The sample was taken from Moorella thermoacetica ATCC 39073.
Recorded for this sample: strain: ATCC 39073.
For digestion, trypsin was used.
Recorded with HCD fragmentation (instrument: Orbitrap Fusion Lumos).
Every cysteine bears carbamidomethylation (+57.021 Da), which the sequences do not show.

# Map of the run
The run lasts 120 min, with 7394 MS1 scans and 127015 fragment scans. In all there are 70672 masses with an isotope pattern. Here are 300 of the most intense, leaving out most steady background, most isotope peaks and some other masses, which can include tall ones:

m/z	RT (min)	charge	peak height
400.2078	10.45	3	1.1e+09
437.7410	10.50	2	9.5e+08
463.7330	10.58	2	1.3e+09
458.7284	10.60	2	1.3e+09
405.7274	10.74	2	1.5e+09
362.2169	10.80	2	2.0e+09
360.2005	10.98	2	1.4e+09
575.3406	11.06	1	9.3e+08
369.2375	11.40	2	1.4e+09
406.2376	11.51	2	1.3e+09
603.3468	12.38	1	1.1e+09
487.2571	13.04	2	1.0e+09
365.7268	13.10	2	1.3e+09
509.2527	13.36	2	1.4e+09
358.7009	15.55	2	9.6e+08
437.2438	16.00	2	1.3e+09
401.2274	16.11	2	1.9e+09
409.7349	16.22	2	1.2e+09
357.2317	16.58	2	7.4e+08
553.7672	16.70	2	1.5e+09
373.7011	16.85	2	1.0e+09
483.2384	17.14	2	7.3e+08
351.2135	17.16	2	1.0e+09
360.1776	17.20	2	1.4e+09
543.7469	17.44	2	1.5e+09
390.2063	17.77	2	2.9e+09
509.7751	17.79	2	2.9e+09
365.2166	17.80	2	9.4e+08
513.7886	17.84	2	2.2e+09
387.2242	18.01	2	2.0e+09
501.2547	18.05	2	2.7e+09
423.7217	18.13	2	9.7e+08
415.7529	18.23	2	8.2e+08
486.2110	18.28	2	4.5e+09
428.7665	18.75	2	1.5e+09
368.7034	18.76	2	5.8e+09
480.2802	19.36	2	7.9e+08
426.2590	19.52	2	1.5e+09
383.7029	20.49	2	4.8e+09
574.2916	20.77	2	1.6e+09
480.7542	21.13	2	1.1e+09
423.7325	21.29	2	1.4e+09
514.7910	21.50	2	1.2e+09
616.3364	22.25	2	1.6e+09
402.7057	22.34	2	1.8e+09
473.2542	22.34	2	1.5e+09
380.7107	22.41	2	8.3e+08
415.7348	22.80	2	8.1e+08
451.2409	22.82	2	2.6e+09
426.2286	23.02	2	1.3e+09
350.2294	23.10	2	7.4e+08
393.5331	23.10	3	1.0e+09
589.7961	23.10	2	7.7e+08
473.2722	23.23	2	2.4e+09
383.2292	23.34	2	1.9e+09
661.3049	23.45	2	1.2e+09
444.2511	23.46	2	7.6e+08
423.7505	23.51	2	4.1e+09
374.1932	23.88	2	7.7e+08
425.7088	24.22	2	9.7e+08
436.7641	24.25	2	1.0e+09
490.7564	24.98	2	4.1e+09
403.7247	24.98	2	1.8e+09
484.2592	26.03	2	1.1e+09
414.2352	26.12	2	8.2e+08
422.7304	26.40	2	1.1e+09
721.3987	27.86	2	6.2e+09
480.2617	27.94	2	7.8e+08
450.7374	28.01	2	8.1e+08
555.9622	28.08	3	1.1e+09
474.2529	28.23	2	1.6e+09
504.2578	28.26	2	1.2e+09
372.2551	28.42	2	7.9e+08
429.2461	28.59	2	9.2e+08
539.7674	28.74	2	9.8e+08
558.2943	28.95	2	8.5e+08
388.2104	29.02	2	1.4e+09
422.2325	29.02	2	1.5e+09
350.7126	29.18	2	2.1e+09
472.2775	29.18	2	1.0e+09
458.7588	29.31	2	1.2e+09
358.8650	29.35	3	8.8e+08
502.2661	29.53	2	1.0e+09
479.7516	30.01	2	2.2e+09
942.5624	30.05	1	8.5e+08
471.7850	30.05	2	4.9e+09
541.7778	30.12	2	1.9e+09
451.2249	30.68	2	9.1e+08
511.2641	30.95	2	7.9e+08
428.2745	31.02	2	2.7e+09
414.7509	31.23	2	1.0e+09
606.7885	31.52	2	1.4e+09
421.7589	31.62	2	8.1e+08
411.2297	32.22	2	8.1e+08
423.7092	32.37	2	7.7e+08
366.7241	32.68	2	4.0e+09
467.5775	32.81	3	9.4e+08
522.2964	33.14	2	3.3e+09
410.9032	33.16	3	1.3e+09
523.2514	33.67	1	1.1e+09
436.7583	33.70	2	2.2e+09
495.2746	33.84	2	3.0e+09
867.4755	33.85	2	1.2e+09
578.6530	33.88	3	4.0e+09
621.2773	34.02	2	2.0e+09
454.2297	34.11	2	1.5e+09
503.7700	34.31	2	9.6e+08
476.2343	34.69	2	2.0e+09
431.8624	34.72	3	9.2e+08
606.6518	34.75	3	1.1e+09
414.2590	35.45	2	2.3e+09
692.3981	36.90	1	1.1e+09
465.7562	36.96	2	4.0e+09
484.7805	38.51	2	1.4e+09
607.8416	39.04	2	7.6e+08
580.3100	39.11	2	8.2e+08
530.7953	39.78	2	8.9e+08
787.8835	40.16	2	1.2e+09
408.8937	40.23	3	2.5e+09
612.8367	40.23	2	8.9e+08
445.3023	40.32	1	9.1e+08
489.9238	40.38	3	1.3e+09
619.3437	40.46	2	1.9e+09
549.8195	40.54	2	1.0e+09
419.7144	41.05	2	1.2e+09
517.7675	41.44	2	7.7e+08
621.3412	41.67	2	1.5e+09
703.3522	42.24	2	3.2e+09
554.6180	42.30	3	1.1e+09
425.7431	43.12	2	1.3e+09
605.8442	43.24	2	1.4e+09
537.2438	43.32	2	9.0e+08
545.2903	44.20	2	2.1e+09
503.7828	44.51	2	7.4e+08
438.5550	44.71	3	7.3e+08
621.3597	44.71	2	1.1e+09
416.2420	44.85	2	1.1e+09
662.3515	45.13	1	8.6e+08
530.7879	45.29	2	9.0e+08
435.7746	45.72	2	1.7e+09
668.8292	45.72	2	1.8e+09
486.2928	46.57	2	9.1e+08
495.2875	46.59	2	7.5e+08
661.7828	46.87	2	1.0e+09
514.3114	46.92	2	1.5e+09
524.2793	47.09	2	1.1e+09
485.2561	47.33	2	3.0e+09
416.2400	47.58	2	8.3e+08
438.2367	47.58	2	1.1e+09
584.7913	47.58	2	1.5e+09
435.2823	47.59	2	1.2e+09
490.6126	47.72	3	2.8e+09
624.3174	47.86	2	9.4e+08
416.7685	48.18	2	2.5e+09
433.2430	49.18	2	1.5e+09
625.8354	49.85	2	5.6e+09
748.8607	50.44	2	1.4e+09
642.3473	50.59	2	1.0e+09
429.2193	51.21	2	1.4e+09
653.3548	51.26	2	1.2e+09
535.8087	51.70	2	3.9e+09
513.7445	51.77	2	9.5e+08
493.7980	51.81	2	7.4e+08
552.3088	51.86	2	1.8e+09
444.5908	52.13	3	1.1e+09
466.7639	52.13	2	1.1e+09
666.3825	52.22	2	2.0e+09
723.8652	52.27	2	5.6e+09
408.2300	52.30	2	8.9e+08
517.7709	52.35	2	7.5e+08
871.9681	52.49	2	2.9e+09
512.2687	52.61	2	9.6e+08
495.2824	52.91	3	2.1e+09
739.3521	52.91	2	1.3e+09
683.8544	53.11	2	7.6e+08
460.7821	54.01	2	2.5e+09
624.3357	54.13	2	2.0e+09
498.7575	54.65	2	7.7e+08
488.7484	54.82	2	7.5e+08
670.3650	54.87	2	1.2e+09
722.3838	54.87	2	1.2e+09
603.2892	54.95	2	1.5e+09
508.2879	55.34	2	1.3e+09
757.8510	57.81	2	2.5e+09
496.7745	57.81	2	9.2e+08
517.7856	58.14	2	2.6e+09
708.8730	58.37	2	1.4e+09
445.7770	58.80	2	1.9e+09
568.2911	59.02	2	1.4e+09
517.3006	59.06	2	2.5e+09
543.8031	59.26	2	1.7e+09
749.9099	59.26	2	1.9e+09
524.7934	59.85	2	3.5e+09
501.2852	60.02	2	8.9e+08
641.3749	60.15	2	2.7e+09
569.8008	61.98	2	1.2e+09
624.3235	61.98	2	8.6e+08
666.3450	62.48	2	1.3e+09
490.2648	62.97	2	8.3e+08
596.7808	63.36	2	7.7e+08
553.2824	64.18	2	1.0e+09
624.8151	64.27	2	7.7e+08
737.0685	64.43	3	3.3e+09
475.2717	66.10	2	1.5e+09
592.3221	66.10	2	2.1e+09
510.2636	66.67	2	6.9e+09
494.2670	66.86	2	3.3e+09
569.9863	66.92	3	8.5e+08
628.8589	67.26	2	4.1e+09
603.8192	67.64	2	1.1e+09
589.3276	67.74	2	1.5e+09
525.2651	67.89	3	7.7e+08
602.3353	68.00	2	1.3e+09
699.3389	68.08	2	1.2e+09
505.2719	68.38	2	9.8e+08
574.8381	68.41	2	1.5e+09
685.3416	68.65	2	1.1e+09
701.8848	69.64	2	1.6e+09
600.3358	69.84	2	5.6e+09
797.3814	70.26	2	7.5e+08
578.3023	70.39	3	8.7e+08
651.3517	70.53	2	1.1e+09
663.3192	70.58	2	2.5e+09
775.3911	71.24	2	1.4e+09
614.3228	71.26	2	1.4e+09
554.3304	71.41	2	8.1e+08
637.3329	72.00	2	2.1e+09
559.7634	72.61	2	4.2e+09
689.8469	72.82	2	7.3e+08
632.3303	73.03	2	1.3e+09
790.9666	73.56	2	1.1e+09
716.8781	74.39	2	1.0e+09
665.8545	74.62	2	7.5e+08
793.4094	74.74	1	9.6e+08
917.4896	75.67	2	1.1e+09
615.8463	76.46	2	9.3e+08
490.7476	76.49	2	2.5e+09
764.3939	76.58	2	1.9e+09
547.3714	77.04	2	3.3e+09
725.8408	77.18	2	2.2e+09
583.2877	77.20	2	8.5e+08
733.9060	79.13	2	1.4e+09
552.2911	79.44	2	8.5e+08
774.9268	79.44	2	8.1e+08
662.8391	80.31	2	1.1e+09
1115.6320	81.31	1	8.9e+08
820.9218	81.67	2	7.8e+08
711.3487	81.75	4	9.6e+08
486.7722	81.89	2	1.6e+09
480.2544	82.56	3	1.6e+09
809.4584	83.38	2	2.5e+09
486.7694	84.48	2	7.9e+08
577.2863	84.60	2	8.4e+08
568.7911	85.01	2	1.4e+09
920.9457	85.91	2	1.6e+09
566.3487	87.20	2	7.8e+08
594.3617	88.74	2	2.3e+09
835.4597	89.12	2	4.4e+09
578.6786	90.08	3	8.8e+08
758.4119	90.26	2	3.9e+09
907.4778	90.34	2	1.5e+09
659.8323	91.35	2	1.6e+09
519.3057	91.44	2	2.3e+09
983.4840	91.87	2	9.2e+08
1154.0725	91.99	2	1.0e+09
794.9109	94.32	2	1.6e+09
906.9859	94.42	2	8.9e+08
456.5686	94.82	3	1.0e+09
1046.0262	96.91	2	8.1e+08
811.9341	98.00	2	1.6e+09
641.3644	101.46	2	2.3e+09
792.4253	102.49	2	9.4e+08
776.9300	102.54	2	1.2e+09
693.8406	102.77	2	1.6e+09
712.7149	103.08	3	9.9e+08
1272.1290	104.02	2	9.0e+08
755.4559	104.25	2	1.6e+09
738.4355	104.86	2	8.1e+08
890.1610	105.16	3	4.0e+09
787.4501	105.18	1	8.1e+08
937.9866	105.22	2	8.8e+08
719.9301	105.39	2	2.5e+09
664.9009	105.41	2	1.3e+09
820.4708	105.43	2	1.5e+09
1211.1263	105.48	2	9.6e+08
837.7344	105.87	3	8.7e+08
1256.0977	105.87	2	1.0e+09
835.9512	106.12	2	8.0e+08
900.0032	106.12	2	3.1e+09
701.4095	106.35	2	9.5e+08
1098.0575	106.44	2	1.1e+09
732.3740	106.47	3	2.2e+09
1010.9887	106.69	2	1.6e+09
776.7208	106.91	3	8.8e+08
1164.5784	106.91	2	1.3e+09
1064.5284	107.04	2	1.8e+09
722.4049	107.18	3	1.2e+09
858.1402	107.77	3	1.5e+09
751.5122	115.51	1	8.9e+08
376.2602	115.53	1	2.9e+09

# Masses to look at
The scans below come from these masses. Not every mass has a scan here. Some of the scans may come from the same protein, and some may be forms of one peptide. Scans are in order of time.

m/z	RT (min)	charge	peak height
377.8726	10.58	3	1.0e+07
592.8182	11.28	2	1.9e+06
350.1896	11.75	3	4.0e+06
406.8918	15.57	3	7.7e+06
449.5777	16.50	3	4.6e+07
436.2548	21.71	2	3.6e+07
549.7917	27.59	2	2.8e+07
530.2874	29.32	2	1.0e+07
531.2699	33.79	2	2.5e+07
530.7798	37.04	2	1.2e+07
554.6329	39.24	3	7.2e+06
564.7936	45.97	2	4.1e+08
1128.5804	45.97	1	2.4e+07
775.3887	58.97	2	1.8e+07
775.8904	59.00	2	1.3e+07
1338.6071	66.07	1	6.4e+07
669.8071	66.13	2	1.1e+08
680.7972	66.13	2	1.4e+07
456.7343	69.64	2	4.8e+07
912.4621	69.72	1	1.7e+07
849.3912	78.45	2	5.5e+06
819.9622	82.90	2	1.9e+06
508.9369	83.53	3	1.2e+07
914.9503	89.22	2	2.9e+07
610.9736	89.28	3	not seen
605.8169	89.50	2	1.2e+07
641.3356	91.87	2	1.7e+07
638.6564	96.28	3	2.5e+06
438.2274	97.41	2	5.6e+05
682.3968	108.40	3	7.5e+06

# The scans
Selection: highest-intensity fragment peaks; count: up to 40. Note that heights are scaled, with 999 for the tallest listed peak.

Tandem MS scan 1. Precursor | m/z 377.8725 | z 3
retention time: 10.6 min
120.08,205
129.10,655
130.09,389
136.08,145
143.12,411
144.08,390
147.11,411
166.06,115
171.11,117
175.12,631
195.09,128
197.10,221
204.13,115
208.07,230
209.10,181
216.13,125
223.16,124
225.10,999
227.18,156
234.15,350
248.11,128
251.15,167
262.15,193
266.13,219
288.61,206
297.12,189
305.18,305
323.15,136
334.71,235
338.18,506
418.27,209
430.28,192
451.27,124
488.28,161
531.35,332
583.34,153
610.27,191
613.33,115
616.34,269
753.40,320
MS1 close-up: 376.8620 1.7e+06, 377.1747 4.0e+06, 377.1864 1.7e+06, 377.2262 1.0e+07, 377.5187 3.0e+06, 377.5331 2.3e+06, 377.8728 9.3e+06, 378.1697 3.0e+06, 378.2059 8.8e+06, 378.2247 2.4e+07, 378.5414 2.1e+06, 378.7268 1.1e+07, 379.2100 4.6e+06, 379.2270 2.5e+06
Top hit: LGAHHQALER (0.90)
Protein: PilT protein-like protein (Moth_2488, Q2RFL9)
Peaks accounted for:
143.12: a_2
171.11: b_2
175.12: y_1
488.28: y_4
616.34: y_5
753.40: y_6
Probable second peptide in the scan: SHLLASK (2+), giving y_1 147.11, b_2 225.10, y_2 234.15, y_3 305.18, b_3 338.18, y_4 418.27, b_4 451.27, y_5 531.35

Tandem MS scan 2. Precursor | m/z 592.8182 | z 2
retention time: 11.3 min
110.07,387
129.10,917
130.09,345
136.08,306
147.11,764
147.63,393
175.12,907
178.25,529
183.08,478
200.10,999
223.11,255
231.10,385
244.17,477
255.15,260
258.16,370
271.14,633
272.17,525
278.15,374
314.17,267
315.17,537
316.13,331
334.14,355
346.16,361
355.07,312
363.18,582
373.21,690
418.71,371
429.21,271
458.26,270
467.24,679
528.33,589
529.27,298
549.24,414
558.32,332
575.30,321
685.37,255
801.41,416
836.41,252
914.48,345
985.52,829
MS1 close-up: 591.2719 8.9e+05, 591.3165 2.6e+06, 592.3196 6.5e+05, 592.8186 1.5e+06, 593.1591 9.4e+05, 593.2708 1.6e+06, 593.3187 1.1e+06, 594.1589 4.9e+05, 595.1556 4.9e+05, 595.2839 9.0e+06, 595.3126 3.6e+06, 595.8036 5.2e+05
Top hit: AQALNEGKPEK (0.99)
Protein: Elongation factor Ts (tsf, Q2RJP2)
Peaks accounted for:
129.10: y_1-H2O
130.09: y_1-NH3
147.11: y_1
183.08: b_2-NH3
200.10: b_2
271.14: b_3
315.17: internal EGK
373.21: y_3
558.32: y_5
801.41: y_7
914.48: y_8
985.52: y_9

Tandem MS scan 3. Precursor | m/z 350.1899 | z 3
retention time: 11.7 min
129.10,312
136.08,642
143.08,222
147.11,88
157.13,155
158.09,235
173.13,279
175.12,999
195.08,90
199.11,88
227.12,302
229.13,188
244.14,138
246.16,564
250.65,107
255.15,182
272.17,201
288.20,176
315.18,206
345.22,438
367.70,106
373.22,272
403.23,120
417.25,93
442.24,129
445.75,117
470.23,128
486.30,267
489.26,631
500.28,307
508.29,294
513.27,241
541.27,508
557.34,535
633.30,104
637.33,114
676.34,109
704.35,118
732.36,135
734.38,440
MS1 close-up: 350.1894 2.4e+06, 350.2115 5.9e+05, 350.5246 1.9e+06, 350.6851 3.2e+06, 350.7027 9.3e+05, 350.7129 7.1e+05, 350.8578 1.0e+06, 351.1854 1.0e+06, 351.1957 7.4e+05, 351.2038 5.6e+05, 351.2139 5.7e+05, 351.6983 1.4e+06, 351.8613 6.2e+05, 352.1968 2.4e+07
Top hit: ASRPEYVAR (0.99)
Protein: Elongation factor Ts (tsf, Q2RJP2)
Peaks accounted for:
136.08: Imm-Y
158.09: b_3 2+
175.12: y_1
229.13: y_2-NH3
244.14: internal SR
246.16: y_2
315.18: b_3
345.22: y_3
367.70: y_6 2+
445.75: y_7 2+
470.23: internal SRPE
489.26: y_8 2+
508.29: y_4
541.27: b_5
637.33: y_5
734.38: y_6

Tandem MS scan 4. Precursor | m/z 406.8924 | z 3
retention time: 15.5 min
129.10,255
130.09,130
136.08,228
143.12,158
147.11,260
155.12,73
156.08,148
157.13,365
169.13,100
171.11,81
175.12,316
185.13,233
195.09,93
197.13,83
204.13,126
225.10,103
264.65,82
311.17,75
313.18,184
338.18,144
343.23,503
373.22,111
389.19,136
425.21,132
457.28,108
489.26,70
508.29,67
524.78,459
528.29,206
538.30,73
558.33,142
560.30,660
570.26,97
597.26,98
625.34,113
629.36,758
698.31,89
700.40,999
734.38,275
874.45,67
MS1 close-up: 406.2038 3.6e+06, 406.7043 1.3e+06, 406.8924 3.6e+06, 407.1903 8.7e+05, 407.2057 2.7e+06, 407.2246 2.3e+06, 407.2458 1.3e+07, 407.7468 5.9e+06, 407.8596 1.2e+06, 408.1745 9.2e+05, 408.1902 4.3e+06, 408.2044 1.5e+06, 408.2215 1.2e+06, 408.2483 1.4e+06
Relative to scan 3, the neutral mass is about 170.11 Da heavier. Recurring here: scan 3's y_1, y_4, y_6 and y_8 2+.
Top hit: VAASRPEYVAR (0.99)
Protein: Elongation factor Ts (tsf, Q2RJP2)
Peaks accounted for:
136.08: Imm-Y
143.12: a_2
171.11: b_2
175.12: y_1
311.17: b_4-H2O
489.26: y_8 2+
508.29: y_4
524.78: y_9 2+
560.30: y_10 2+
734.38: y_6
874.45: b_8

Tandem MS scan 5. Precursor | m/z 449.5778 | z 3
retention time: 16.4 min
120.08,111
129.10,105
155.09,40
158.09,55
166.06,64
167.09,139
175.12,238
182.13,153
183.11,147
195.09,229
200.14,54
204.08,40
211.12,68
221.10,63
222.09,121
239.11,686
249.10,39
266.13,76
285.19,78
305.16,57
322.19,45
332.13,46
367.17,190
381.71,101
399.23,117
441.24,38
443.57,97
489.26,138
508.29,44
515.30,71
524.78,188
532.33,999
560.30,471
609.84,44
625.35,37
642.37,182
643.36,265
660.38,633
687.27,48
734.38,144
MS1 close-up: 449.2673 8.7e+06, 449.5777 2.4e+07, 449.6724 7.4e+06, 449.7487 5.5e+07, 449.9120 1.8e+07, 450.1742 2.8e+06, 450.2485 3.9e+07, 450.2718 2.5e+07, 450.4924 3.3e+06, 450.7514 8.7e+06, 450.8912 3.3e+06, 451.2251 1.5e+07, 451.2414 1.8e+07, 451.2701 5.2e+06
Compared with scan 4, this peptide measures about 128.06 Da heavier. The peaks in common include scan 4's y_1, y_4, y_6, y_8 2+, y_9 2+ and y_10 2+.
Top hit: QVAASRPEYVAR (0.99)
Protein: Elongation factor Ts (tsf, Q2RJP2)
Peaks accounted for:
158.09: y_1-NH3
175.12: y_1
200.14: a_2
443.57: prec-H2O 3+
489.26: y_8 2+
508.29: y_4
524.78: y_9 2+
560.30: y_10 2+
609.84: y_11 2+
734.38: y_6

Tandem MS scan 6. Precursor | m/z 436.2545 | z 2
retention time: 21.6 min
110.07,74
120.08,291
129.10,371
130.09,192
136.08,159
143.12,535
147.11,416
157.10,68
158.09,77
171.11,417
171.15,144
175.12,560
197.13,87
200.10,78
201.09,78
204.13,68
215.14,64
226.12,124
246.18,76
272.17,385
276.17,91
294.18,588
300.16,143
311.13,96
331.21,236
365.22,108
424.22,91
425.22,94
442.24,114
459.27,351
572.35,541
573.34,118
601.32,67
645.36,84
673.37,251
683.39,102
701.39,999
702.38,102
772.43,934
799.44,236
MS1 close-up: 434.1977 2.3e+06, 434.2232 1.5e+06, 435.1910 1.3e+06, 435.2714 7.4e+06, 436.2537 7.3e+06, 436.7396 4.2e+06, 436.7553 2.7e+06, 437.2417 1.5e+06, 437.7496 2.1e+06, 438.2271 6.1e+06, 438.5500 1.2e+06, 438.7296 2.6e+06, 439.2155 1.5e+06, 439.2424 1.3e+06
Top hit: VAELQGVR (0.99)
Protein: PilT protein-like protein (Moth_2488, Q2RFL9)
Peaks accounted for:
129.10: internal GV-CO
143.12: a_2
157.10: internal GV
158.09: y_1-NH3
171.11: b_2
175.12: y_1
201.09: internal AE
300.16: b_3
331.21: y_3
442.24: y_4-NH3
459.27: y_4
572.35: y_5
683.39: y_6-H2O
701.39: y_6
772.43: y_7

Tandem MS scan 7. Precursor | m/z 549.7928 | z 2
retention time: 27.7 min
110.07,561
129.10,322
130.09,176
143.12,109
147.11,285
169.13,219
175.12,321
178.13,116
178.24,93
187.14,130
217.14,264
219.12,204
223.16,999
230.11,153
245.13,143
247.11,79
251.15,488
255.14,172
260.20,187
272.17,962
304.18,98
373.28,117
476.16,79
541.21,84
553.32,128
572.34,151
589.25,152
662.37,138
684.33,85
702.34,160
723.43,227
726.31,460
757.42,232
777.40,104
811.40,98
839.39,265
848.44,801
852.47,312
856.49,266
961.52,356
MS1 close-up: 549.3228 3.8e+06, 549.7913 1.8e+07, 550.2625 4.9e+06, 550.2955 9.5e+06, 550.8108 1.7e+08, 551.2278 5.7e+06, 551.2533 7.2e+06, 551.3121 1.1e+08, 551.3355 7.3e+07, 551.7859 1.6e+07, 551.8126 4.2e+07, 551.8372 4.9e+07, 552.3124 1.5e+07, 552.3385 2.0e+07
Top hit: HIADSSDLLK (0.99)
Protein: PilT protein-like protein (Moth_2488, Q2RFL9)
Peaks accounted for:
110.07: Imm-H
129.10: y_1-H2O
130.09: y_1-NH3
147.11: y_1
223.16: a_2
251.15: b_2
260.20: y_2
304.18: b_3-H2O
373.28: y_3
662.37: y_6
726.31: b_7
777.40: y_7
811.40: a_8
839.39: b_8
848.44: y_8
961.52: y_9

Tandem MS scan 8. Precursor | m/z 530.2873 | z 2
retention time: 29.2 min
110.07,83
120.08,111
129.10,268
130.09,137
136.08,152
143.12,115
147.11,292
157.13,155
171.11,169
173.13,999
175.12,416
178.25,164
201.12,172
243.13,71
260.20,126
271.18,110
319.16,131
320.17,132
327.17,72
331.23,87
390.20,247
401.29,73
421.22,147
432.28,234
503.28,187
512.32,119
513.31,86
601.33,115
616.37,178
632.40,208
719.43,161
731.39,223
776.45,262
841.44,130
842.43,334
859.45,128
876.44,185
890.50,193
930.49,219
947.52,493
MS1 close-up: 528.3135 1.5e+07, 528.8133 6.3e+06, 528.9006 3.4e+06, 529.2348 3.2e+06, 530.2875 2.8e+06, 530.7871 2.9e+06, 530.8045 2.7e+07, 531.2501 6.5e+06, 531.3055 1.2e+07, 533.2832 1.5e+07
Top hit: TVQDLINEK (0.99)
Protein: Elongation factor Ts (tsf, Q2RJP2)
Peaks accounted for:
129.10: y_1-H2O
130.09: y_1-NH3
147.11: y_1
173.13: a_2
201.12: b_2
390.20: y_3
421.22: y_7-H2O 2+
503.28: y_4
616.37: y_5
731.39: y_6
841.44: y_7-H2O
842.43: y_7-NH3
859.45: y_7

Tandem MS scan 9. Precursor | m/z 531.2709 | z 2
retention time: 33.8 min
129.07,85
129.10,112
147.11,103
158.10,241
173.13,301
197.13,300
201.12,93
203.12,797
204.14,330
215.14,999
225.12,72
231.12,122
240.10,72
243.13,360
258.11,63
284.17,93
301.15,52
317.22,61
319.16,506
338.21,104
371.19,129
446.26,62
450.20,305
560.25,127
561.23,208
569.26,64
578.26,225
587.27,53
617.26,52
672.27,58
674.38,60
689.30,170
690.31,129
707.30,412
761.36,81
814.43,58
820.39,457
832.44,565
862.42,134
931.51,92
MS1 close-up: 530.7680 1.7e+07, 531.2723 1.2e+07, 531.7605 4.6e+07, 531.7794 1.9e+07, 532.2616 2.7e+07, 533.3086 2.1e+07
Top hit: QICIDDVAK (0.55); or QIICDDVAK (0.30)
Two adjacent residues could be the other way round.
Protein: anaerobic carbon-monoxide dehydrogenase (cooS1_2, A0A1J5NKL5, Neomoorella thermoacetica), if the peptide is right
Peaks accounted for, assuming the first:
129.10: y_1-H2O
147.11: y_1
201.12: y_2-NH3
225.12: b_2-NH3
317.22: y_3
820.39: y_7
Probable second peptide in the scan: EILEQMDGK (2+), giving y_2 204.14, b_2 243.13, y_3 319.16, y_4 450.20, y_5 578.26, y_6 707.30

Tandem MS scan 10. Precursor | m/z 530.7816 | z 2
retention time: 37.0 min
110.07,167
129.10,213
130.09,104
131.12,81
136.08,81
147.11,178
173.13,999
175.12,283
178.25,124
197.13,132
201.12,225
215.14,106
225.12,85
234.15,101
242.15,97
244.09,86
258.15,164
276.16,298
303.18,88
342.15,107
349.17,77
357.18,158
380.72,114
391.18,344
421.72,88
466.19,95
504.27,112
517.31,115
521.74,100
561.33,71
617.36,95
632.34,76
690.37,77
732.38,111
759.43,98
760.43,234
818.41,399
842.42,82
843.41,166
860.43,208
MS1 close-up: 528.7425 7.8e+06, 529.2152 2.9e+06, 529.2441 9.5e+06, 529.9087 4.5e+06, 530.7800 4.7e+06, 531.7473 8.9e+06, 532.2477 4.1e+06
Against scan 8, this peptide measures about 0.99 Da heavier. Recurring here: scan 8's b_2 and y_1. Shifted by that mass: scan 8's y_3 to 391.18, y_4 to 504.27, y_5 to 617.36, y_6 to 732.38, y_7 to 860.43.
Top hit: TVQDLIN[+0.9840]EK (0.99)
Protein: Elongation factor Ts (tsf, Q2RJP2)
Peaks accounted for:
129.10: y_1-H2O
130.09: y_1-NH3
147.11: y_1
173.13: a_2
201.12: b_2
244.09: internal QD
258.15: y_2-H2O
276.16: y_2
357.18: internal QDL
391.18: y_3
421.72: y_7-H2O 2+
504.27: y_4
617.36: y_5
732.38: y_6
842.42: y_7-H2O
843.41: y_7-NH3
860.43: y_7

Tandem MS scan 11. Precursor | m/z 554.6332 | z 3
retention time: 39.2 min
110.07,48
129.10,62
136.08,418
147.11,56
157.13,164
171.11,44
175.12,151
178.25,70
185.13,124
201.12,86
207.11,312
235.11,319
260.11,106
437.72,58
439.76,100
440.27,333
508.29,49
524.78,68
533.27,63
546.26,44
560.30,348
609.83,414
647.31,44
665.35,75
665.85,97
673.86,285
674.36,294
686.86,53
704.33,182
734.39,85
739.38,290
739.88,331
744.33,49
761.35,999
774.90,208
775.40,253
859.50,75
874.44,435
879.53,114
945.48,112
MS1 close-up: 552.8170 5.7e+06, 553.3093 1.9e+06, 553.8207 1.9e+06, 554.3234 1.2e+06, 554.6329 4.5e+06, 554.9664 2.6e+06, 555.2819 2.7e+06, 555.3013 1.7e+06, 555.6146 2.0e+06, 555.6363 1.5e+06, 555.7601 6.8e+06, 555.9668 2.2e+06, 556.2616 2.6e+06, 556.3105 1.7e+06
Relative to scan 5, the neutral mass is about 315.17 Da heavier. The peaks in common include scan 5's y_1, y_4, y_6, y_9 2+, y_10 2+ and y_11 2+.
Top hit: LAMQVAASRPEYVAR (0.99)
Protein: Elongation factor Ts (tsf, Q2RJP2)
Peaks accounted for:
136.08: Imm-Y
157.13: a_2
175.12: y_1
185.13: b_2
508.29: y_4
524.78: y_9 2+
560.30: y_10 2+
609.83: y_11 2+
665.35: y_12-NH3 2+
665.85: y_12-NH3 2+ M+1
673.86: y_12 2+
674.36: y_12 2+ M+1
734.39: y_6
739.38: y_13 2+
739.88: y_13 2+ M+1
774.90: y_14 2+
775.40: y_14 2+ M+1

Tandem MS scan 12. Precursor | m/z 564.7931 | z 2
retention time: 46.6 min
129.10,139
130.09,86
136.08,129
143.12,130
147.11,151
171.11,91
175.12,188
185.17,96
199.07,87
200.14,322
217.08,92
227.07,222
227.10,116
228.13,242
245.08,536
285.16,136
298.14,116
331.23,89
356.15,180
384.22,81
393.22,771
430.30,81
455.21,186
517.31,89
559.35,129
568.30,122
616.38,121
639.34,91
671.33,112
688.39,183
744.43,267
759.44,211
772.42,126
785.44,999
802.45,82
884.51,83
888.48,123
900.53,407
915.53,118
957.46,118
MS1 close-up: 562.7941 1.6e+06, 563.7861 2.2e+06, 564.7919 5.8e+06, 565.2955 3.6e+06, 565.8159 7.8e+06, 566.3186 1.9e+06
Top hit: EDVPEEVLAK (0.99)
Protein: Elongation factor Ts (tsf, Q2RJP2)
Peaks accounted for:
129.10: y_1-H2O
130.09: y_1-NH3
147.11: y_1
200.14: y_2-H2O
217.08: a_2
227.07: b_2-H2O
227.10: internal PE
245.08: b_2
331.23: y_3
356.15: internal PEE
384.22: y_7-H2O 2+
393.22: y_7 2+
430.30: y_4
455.21: internal VPEE
559.35: y_5
568.30: internal PEEVL
639.34: internal PEEVLA
688.39: y_6
785.44: y_7
884.51: y_8
Probable second peptide in the scan: NLGVQVTIQR (2+), giving y_1 175.12, b_2 228.13, b_3 285.16, y_4 517.31, y_5 616.38, y_6 744.43, y_8 900.53

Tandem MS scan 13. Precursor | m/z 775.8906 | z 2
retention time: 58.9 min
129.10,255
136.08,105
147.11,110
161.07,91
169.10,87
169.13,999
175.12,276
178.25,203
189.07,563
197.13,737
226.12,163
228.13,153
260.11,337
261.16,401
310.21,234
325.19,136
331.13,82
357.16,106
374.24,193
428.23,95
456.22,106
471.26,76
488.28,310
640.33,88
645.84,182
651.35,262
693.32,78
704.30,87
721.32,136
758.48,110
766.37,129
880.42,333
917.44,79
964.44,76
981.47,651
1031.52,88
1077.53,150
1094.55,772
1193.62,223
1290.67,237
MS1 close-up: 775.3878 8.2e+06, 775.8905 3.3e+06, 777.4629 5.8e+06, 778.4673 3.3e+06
Top hit: MGAPVLTNDYNLNK selected as M+1 (0.99)
Protein: PilT protein-like protein (Moth_2488, Q2RFL9)
Peaks accounted for:
129.10: y_1-H2O
136.08: Imm-Y
147.11: y_1
161.07: a_2
169.10: internal AP
169.13: internal PV-CO
189.07: b_2
197.13: internal PV
226.12: internal GAP
228.13: internal NL
260.11: b_3
261.16: y_2
310.21: internal PVL
325.19: internal GAPV
331.13: internal TND
357.16: b_4
374.24: y_3
428.23: a_5
456.22: b_5
471.26: y_4-NH3
488.28: y_4
640.33: internal PVLTND
645.84: y_11 2+
651.35: y_5
766.37: y_6
880.42: y_7
964.44: y_8-NH3
981.47: y_8
1094.55: y_9
1193.62: y_10
1290.67: y_11

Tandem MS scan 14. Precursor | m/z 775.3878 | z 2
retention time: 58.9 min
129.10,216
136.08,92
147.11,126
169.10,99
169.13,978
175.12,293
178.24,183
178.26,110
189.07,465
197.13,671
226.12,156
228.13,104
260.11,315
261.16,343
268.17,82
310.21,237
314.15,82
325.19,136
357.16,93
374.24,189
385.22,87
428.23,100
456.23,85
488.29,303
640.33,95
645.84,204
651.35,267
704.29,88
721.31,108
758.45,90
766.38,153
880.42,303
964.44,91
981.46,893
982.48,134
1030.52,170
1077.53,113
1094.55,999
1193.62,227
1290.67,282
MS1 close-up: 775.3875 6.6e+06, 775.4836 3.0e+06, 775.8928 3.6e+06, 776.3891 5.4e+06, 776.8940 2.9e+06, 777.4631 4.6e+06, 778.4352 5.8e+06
Top hit: MGAPVLTNDYNLNK (0.99)
Protein: PilT protein-like protein (Moth_2488, Q2RFL9)
Peaks accounted for:
129.10: y_1-H2O
136.08: Imm-Y
147.11: y_1
169.10: internal AP
169.13: internal PV-CO
189.07: b_2
197.13: internal PV
226.12: internal GAP
228.13: internal NL
260.11: b_3
261.16: y_2
268.17: internal APV
310.21: internal PVL
325.19: internal GAPV
357.16: b_4
374.24: y_3
428.23: a_5
456.23: b_5
488.29: y_4
640.33: internal PVLTND
645.84: y_11 2+
651.35: y_5
766.38: y_6
880.42: y_7
964.44: y_8-NH3
981.46: y_8
1094.55: y_9
1193.62: y_10
1290.67: y_11

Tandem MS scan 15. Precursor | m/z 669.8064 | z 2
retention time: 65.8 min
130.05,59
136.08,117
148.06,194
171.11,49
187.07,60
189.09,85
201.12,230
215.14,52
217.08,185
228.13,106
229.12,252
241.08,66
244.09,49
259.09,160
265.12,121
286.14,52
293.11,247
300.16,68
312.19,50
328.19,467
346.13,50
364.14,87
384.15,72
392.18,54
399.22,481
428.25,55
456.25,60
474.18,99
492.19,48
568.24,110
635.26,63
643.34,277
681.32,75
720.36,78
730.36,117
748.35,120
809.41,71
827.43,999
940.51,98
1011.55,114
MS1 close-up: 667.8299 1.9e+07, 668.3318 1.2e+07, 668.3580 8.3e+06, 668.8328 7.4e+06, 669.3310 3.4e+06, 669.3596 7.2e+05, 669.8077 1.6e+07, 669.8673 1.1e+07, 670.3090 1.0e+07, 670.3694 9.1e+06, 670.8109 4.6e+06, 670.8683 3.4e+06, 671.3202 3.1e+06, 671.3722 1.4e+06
Top hit: YEVGEGIVQSEE (0.99)
Protein: Elongation factor Ts (tsf, Q2RJP2)
Peaks accounted for:
130.05: y_1-H2O
136.08: Imm-Y
148.06: y_1
244.09: internal GEG
259.09: y_2-H2O
265.12: a_2
286.14: internal EVG
293.11: b_2
300.16: internal EGI
346.13: y_3-H2O
364.14: y_3
392.18: b_3
428.25: internal IVQS
474.18: y_4-H2O
492.19: y_4
635.26: b_6
720.36: a_7
748.35: b_7
Probable second peptide in the scan: DIVAIPSPNGDIK (2+), giving b_2 229.12, b_3 328.19, b_4 399.22, y_6 643.34, y_8 827.43, y_9 940.51, y_10 1011.55

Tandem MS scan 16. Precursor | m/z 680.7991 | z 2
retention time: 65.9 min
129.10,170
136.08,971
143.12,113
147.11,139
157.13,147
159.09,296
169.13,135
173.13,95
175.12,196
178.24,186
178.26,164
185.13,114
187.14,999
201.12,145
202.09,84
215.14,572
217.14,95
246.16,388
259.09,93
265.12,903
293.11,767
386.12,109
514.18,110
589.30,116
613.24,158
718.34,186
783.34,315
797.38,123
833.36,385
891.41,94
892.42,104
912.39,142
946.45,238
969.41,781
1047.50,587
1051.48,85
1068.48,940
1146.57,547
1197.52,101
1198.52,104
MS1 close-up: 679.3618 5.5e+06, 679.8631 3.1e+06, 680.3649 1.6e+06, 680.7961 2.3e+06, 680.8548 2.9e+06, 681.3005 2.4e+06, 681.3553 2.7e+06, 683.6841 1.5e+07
Relative to scan 15, the neutral mass is about 21.99 Da heavier. Shared peaks include scan 15's b_2. Shifted by that mass: that scan's y_3 to 386.12, y_4 to 514.18.
Top hit: YEVGEGIVQSEE with a sodium ion in place of a proton (+21.982 Da) (unlocalised) (0.90)
Protein: Elongation factor Ts (tsf, Q2RJP2)
Peaks accounted for:
136.08: Imm-Y
265.12: a_2
293.11: b_2
386.12: y_3
514.18: y_4
613.24: y_5
783.34: y_7
912.39: y_8
969.41: y_9
1068.48: y_10
1197.52: y_11
1198.52: y_11 M+1

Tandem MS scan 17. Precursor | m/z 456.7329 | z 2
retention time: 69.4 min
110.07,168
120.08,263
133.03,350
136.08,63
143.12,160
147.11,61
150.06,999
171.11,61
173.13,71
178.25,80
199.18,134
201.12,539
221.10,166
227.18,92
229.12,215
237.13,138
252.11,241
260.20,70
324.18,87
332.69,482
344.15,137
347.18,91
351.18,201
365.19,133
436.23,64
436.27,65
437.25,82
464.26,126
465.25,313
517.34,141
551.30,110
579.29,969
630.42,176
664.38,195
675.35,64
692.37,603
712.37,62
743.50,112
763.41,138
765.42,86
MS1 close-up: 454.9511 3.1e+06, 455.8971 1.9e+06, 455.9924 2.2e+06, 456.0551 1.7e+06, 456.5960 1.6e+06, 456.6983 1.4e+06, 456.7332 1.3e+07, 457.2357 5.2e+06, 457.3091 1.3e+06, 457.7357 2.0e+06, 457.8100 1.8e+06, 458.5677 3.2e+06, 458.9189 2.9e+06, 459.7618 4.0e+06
Top hit: DLVHNLAM (0.99)
Protein: Elongation factor Ts (tsf, Q2RJP2)
Peaks accounted for:
110.07: Imm-H
150.06: y_1
201.12: a_2
221.10: y_2
229.12: b_2
237.13: internal VH
252.11: internal HN
351.18: internal VHN
365.19: internal HNL
437.25: a_4
464.26: internal LVHN
465.25: b_4
551.30: a_5
579.29: b_5
664.38: a_6
675.35: b_6-NH3
692.37: b_6
763.41: b_7

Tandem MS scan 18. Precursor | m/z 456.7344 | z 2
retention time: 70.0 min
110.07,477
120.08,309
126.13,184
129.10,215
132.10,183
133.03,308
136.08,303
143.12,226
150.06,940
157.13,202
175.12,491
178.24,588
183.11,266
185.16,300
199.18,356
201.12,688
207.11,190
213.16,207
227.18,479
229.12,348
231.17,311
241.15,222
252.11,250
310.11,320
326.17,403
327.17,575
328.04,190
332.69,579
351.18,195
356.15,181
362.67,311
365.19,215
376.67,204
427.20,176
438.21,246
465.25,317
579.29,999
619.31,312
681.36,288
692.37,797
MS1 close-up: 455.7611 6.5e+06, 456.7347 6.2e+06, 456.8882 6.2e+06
The same precursor as scan 17. The peaks in common include that scan's b_2, b_4, b_5, b_6 and y_1.
Top hit: DLVHNLAM (0.98)
Protein: Elongation factor Ts (tsf, Q2RJP2)
Peaks accounted for:
110.07: Imm-H
150.06: y_1
201.12: a_2
229.12: b_2
351.18: internal VHN
365.19: internal HNL
465.25: b_4
579.29: b_5
692.37: b_6

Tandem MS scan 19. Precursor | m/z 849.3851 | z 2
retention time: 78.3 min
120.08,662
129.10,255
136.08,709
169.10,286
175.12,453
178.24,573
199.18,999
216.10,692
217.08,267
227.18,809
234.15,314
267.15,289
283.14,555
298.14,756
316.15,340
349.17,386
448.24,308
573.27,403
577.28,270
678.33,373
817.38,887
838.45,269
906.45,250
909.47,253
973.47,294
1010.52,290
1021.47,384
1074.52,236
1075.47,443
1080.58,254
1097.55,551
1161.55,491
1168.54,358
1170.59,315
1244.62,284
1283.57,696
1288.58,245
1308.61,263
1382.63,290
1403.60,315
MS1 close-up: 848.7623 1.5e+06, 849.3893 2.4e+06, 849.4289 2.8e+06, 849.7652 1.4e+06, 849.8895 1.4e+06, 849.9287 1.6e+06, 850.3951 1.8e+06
Top hit: VSEVDFDDLTEVDSK (0.90)
Protein: PilT protein-like protein (Moth_2488, Q2RFL9)
Peaks accounted for:
120.08: Imm-F
129.10: y_1-H2O
169.10: b_2-H2O
234.15: y_2
298.14: b_3-H2O
316.15: b_3
349.17: y_3
448.24: y_4
577.28: y_5
678.33: y_6
906.45: y_8
1021.47: y_9
1168.54: y_10
1283.57: y_11
1382.63: y_12
Probable second peptide in the scan: LIYFSTGSTTM[+15.9949]YGLK (2+), giving b_2 227.18, y_9 973.47, y_10 1074.52, y_11 1161.55, y_12 1308.61

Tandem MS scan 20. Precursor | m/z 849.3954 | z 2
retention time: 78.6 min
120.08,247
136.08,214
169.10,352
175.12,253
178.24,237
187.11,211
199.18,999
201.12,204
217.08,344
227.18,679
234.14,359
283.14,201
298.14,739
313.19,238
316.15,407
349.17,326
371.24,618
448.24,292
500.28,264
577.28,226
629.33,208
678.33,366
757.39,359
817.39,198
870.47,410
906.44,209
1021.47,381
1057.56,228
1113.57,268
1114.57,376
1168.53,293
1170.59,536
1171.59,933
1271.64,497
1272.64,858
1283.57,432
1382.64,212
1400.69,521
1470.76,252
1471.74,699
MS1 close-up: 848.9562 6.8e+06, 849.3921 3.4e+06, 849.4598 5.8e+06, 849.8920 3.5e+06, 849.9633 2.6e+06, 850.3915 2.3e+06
Same precursor as scan 19 and at about the same time. The peaks in common include scan 19's y_4, y_5, y_6, y_8, y_9, y_10, y_11 and y_12.
Top hit: VSEVDFDDLTEVDSK (0.99)
Protein: PilT protein-like protein (Moth_2488, Q2RFL9)
Peaks accounted for:
120.08: Imm-F
169.10: b_2-H2O
187.11: b_2
234.14: y_2
298.14: b_3-H2O
316.15: b_3
349.17: y_3
448.24: y_4
577.28: y_5
678.33: y_6
906.44: y_8
1021.47: y_9
1168.53: y_10
1283.57: y_11
1382.64: y_12
Probable second peptide in the scan: LLAGATGGWLQEEPVR (2+), giving y_1 175.12, b_2 227.18, y_3 371.24, y_4 500.28, y_5 629.33, y_6 757.39, y_7 870.47, y_9 1113.57, y_10 1170.59, y_11 1271.64

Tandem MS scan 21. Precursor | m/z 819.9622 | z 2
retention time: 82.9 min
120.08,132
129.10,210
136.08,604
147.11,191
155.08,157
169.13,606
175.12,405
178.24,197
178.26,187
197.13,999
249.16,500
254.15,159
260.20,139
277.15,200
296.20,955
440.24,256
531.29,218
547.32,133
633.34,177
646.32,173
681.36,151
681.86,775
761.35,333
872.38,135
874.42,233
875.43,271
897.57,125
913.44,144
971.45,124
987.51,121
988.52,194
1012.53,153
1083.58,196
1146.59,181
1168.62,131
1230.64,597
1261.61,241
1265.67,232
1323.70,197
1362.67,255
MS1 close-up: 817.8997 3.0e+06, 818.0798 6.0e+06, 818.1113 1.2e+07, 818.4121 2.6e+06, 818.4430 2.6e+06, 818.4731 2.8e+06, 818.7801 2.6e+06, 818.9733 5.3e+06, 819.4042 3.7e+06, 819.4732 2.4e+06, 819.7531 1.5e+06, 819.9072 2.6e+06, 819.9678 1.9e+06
Top hit: PVVLPGEEMTVQVIK (0.80)
Protein: PilT protein-like protein (Moth_2488, Q2RFL9), if the peptide is right
Peaks accounted for:
129.10: y_1-H2O
147.11: y_1
169.13: a_2
197.13: b_2
260.20: y_2
296.20: b_3
1230.64: y_11

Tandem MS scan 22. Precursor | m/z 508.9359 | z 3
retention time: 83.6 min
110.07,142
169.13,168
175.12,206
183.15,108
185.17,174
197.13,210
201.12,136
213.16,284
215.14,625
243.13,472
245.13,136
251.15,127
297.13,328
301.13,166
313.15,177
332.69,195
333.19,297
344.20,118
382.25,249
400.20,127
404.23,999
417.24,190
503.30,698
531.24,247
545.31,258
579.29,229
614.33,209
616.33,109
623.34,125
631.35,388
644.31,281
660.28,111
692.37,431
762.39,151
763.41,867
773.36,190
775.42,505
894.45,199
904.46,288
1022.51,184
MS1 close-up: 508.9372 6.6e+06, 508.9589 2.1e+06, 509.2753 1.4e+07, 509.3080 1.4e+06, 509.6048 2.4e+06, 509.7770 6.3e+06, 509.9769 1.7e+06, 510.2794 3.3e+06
Compared with scan 18, the neutral mass is about 612.33 Da heavier. Recurring here: scan 18's b_5 and b_6. Shifted by that mass: that scan's y_1 to 762.39 (y_7 here).
Top hit: DLVHNLAMQVAASR (0.99)
Protein: Elongation factor Ts (tsf, Q2RJP2)
Peaks accounted for:
110.07: Imm-H
175.12: y_1
185.17: internal LV-CO
201.12: a_2
213.16: internal LV
245.13: y_2-NH3
333.19: y_3
404.23: y_4
503.30: y_5
579.29: b_5
614.33: y_6-NH3
631.35: y_6
692.37: b_6
762.39: y_7
763.41: b_7
894.45: b_8
1022.51: b_9

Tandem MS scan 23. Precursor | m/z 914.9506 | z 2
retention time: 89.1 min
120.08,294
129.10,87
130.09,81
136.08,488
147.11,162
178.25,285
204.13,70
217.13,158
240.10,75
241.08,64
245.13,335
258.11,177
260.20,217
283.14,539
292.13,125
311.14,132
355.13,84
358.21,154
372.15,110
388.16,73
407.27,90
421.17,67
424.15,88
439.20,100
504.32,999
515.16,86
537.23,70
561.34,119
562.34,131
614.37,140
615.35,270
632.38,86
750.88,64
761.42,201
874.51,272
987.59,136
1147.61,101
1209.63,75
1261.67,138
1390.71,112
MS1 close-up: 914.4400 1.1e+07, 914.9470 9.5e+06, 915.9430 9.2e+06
Top hit: FYQENCLLEQPFIK (0.99)
Protein: Elongation factor Ts (tsf, Q2RJP2)
Peaks accounted for:
120.08: Imm-F
129.10: y_1-H2O
130.09: y_1-NH3
136.08: Imm-Y
147.11: y_1
217.13: internal PF-CO
240.10: internal QE-H2O
245.13: internal PF
258.11: internal QE
260.20: y_2
283.14: a_2
292.13: internal YQ
311.14: b_2
358.21: internal PFI
372.15: internal QEN
407.27: y_3
421.17: internal YQE
439.20: b_3
504.32: y_4
615.35: y_5-NH3
632.38: y_5
750.88: y_12-H2O 2+
761.42: y_6
874.51: y_7
987.59: y_8
1147.61: y_9
1261.67: y_10
1390.71: y_11

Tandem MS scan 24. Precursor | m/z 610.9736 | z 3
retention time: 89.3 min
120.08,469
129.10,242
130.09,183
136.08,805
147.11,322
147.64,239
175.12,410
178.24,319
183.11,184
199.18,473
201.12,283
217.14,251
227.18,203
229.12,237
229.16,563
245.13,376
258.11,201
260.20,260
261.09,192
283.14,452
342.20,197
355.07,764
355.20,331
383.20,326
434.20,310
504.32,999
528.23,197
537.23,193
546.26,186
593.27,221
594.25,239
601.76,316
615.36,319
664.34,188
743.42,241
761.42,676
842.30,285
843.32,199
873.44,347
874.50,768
Top hit: FYQENCLLEQPFIK selected as M+2 (0.90)
Protein: Elongation factor Ts (tsf, Q2RJP2)
Peaks accounted for:
120.08: Imm-F
129.10: y_1-H2O
130.09: y_1-NH3
136.08: Imm-Y
147.11: y_1
199.18: internal LL-CO
217.14: internal PF-CO
227.18: internal LL
245.13: internal PF
258.11: internal QE
260.20: y_2
283.14: a_2
504.32: y_4
743.42: y_6-H2O
761.42: y_6
874.50: y_7

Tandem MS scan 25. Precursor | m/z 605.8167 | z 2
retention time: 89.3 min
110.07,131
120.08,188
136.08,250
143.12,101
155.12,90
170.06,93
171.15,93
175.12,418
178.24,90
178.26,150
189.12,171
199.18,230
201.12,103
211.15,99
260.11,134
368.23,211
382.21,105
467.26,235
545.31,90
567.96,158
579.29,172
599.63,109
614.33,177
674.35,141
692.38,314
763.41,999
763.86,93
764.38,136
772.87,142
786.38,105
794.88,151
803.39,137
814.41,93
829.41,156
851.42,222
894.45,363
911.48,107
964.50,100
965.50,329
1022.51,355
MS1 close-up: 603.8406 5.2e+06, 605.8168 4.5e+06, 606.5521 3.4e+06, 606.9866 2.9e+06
Compared with scan 18, the neutral mass is about 298.16 Da heavier. Shared peaks include that scan's b_5 and b_6. Moved by the same mass: that scan's b_4 to 763.41 (b_7 here).
Top hit: DLVHNLAMQVA (0.99)
Protein: Elongation factor Ts (tsf, Q2RJP2)
Peaks accounted for:
110.07: Imm-H
189.12: y_2
201.12: a_2
260.11: internal MQ
382.21: b_7 2+
579.29: b_5
692.38: b_6
763.41: b_7
894.45: b_8
965.50: y_9-NH3
1022.51: b_9

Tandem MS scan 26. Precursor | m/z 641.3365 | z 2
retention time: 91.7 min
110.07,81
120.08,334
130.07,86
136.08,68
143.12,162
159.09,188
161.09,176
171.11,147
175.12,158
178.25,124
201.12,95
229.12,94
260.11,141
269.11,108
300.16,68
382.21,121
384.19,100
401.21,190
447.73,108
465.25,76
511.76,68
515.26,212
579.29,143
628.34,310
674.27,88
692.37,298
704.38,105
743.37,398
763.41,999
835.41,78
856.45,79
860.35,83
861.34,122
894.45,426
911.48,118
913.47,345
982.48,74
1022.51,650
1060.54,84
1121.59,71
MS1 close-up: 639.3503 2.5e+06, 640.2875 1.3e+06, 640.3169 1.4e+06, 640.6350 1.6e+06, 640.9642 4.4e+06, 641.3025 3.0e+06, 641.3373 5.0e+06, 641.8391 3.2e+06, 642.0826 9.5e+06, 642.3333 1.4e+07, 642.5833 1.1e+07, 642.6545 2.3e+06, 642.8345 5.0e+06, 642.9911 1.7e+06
Relative to scan 25, this peptide measures about 71.04 Da heavier. Recurring here: that scan's b_5, b_6, b_7, b_7 2+, b_8 and b_9.
Top hit: DLVHNLAMQVAA (0.99)
Protein: Elongation factor Ts (tsf, Q2RJP2)
Peaks accounted for:
110.07: Imm-H
143.12: internal VA-CO
161.09: y_2
171.11: internal VA
201.12: a_2
229.12: b_2
260.11: internal MQ
382.21: b_7 2+
447.73: b_8 2+
465.25: b_4
511.76: b_9 2+
579.29: b_5
692.37: b_6
763.41: b_7
894.45: b_8
1022.51: b_9
1121.59: b_10

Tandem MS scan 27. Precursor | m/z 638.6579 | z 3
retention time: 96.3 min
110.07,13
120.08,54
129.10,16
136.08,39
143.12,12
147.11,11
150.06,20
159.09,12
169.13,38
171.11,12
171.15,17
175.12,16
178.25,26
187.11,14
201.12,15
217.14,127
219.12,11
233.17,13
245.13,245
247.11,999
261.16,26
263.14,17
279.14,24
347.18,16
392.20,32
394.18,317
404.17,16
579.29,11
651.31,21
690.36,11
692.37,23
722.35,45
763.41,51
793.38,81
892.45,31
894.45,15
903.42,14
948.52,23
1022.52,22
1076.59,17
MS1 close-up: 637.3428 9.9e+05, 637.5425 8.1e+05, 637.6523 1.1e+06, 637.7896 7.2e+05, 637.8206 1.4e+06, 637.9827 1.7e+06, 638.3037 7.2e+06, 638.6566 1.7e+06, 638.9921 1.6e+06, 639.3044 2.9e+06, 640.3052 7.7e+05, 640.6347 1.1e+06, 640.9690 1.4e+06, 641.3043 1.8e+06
Relative to scan 22, this peptide measures about 389.17 Da heavier. Shared peaks include scan 22's b_5, b_6, b_7, b_8 and b_9. Moved by the same mass: scan 22's y_3 to 722.35 (y_6 here), y_4 to 793.38 (y_7 here), y_5 to 892.45 (y_8 here).
Top hit: DLVHNLAMQVAASRPEY (0.90)
Protein: Elongation factor Ts (tsf, Q2RJP2)
Peaks accounted for:
110.07: Imm-H
136.08: Imm-Y
201.12: a_2
579.29: b_5
651.31: y_5
692.37: b_6
722.35: y_6
763.41: b_7
793.38: y_7
892.45: y_8
894.45: b_8
1022.52: b_9

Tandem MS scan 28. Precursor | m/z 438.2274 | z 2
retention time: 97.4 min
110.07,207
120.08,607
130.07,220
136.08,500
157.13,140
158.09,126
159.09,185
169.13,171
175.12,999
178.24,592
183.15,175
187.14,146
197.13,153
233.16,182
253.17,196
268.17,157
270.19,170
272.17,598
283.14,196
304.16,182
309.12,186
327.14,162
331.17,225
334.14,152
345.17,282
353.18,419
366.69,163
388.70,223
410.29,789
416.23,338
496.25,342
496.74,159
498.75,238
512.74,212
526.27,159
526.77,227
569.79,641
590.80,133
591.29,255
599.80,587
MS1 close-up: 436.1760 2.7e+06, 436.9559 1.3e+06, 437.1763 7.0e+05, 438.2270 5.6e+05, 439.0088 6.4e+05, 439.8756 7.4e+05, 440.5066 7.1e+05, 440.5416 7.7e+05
Top hit: unassigned

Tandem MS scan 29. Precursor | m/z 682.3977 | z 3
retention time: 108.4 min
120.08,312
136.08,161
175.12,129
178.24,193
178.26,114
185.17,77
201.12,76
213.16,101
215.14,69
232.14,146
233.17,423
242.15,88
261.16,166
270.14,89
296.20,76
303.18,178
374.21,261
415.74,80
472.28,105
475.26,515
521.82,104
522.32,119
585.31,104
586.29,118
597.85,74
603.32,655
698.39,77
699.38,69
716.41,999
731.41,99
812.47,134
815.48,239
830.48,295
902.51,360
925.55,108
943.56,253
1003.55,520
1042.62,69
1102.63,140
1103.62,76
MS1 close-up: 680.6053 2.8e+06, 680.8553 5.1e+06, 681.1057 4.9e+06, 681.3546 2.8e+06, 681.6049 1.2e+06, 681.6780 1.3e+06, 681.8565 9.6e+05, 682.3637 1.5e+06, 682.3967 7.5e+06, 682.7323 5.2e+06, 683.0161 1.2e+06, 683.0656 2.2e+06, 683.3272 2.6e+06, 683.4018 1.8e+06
Top hit: FIGQTIAVLVTSVLQTAAGR (0.99)
Protein: PilT protein-like protein (Moth_2488, Q2RFL9)
Peaks accounted for:
120.08: Imm-F
175.12: y_1
185.17: internal VL-CO
201.12: internal VT
213.16: internal VL
215.14: internal TI
232.14: y_2
233.17: a_2
242.15: internal LQ
261.16: b_2
303.18: y_3
374.21: y_4
475.26: y_5
585.31: y_6-H2O
586.29: y_6-NH3
603.32: y_6
698.39: y_7-H2O
699.38: y_7-NH3
716.41: y_7
731.41: b_7
812.47: b_8-H2O
815.48: y_8
830.48: b_8
902.51: y_9
925.55: b_9-H2O
943.56: b_9
1003.55: y_10
1042.62: b_10
1102.63: y_11

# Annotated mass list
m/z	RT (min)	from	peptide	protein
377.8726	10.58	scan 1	LGAHHQALER	PilT protein-like protein (Q2RFL9)
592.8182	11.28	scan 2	AQALNEGKPEK	tsf
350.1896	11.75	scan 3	ASRPEYVAR	tsf
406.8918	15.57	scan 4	VAASRPEYVAR	tsf
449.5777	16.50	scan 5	QVAASRPEYVAR	tsf
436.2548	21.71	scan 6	VAELQGVR	PilT protein-like protein (Q2RFL9)
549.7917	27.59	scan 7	HIADSSDLLK	PilT protein-like protein (Q2RFL9)
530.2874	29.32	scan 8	TVQDLINEK	tsf
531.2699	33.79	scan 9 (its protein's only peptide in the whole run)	QICIDDVAK (uncertain)	anaerobic carbon-monoxide dehydrogenase (A0A1J5NKL5), if the peptide is right (rests on one peptide)
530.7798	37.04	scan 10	TVQDLIN[+0.9840]EK	tsf
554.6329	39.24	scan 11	LAMQVAASRPEYVAR	tsf
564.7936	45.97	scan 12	EDVPEEVLAK	tsf
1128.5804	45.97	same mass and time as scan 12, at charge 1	EDVPEEVLAK	tsf
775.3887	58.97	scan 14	MGAPVLTNDYNLNK	PilT protein-like protein (Q2RFL9)
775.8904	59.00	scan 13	MGAPVLTNDYNLNK selected as M+1	PilT protein-like protein (Q2RFL9)
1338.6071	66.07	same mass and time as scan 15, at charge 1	YEVGEGIVQSEE	tsf
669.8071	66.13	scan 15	YEVGEGIVQSEE	tsf
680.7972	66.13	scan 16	YEVGEGIVQSEE + a sodium ion in place of a proton (+21.982 Da) (site open)	tsf
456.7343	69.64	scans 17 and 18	DLVHNLAM	tsf
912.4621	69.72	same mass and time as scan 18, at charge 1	DLVHNLAM	tsf
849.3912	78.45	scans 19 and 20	VSEVDFDDLTEVDSK	PilT protein-like protein (Q2RFL9)
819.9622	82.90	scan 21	PVVLPGEEMTVQVIK (uncertain)	PilT protein-like protein (Q2RFL9), if the peptide is right
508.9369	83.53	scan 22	DLVHNLAMQVAASR	tsf
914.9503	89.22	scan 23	FYQENCLLEQPFIK	tsf
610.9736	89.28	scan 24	FYQENCLLEQPFIK selected as M+2	tsf
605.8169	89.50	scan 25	DLVHNLAMQVA	tsf
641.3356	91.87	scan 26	DLVHNLAMQVAA	tsf
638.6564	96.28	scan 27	DLVHNLAMQVAASRPEY	tsf
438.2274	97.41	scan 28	not assigned	-
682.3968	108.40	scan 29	FIGQTIAVLVTSVLQTAAGR	PilT protein-like protein (Q2RFL9)

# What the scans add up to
- Scans 1, 6, 7, 13, 14, 19, 20 and 29: 6 peptides of PilT protein-like protein (Moth_2488, Q2RFL9). These scans cover residues 206-215, 239-253, 261-282, 335-354 and 367-376 of its 383 residues. Scan 21 may belong here too.
- Scans 2, 3, 4, 5, 8, 10, 11, 12, 15, 16, 17, 18, 22, 23, 24, 25, 26 and 27: 14 peptides of Elongation factor Ts (tsf, Q2RJP2). These scans cover residues 91-120, 127-137, 150-163, 168-176 and 192-203 of its 203 residues.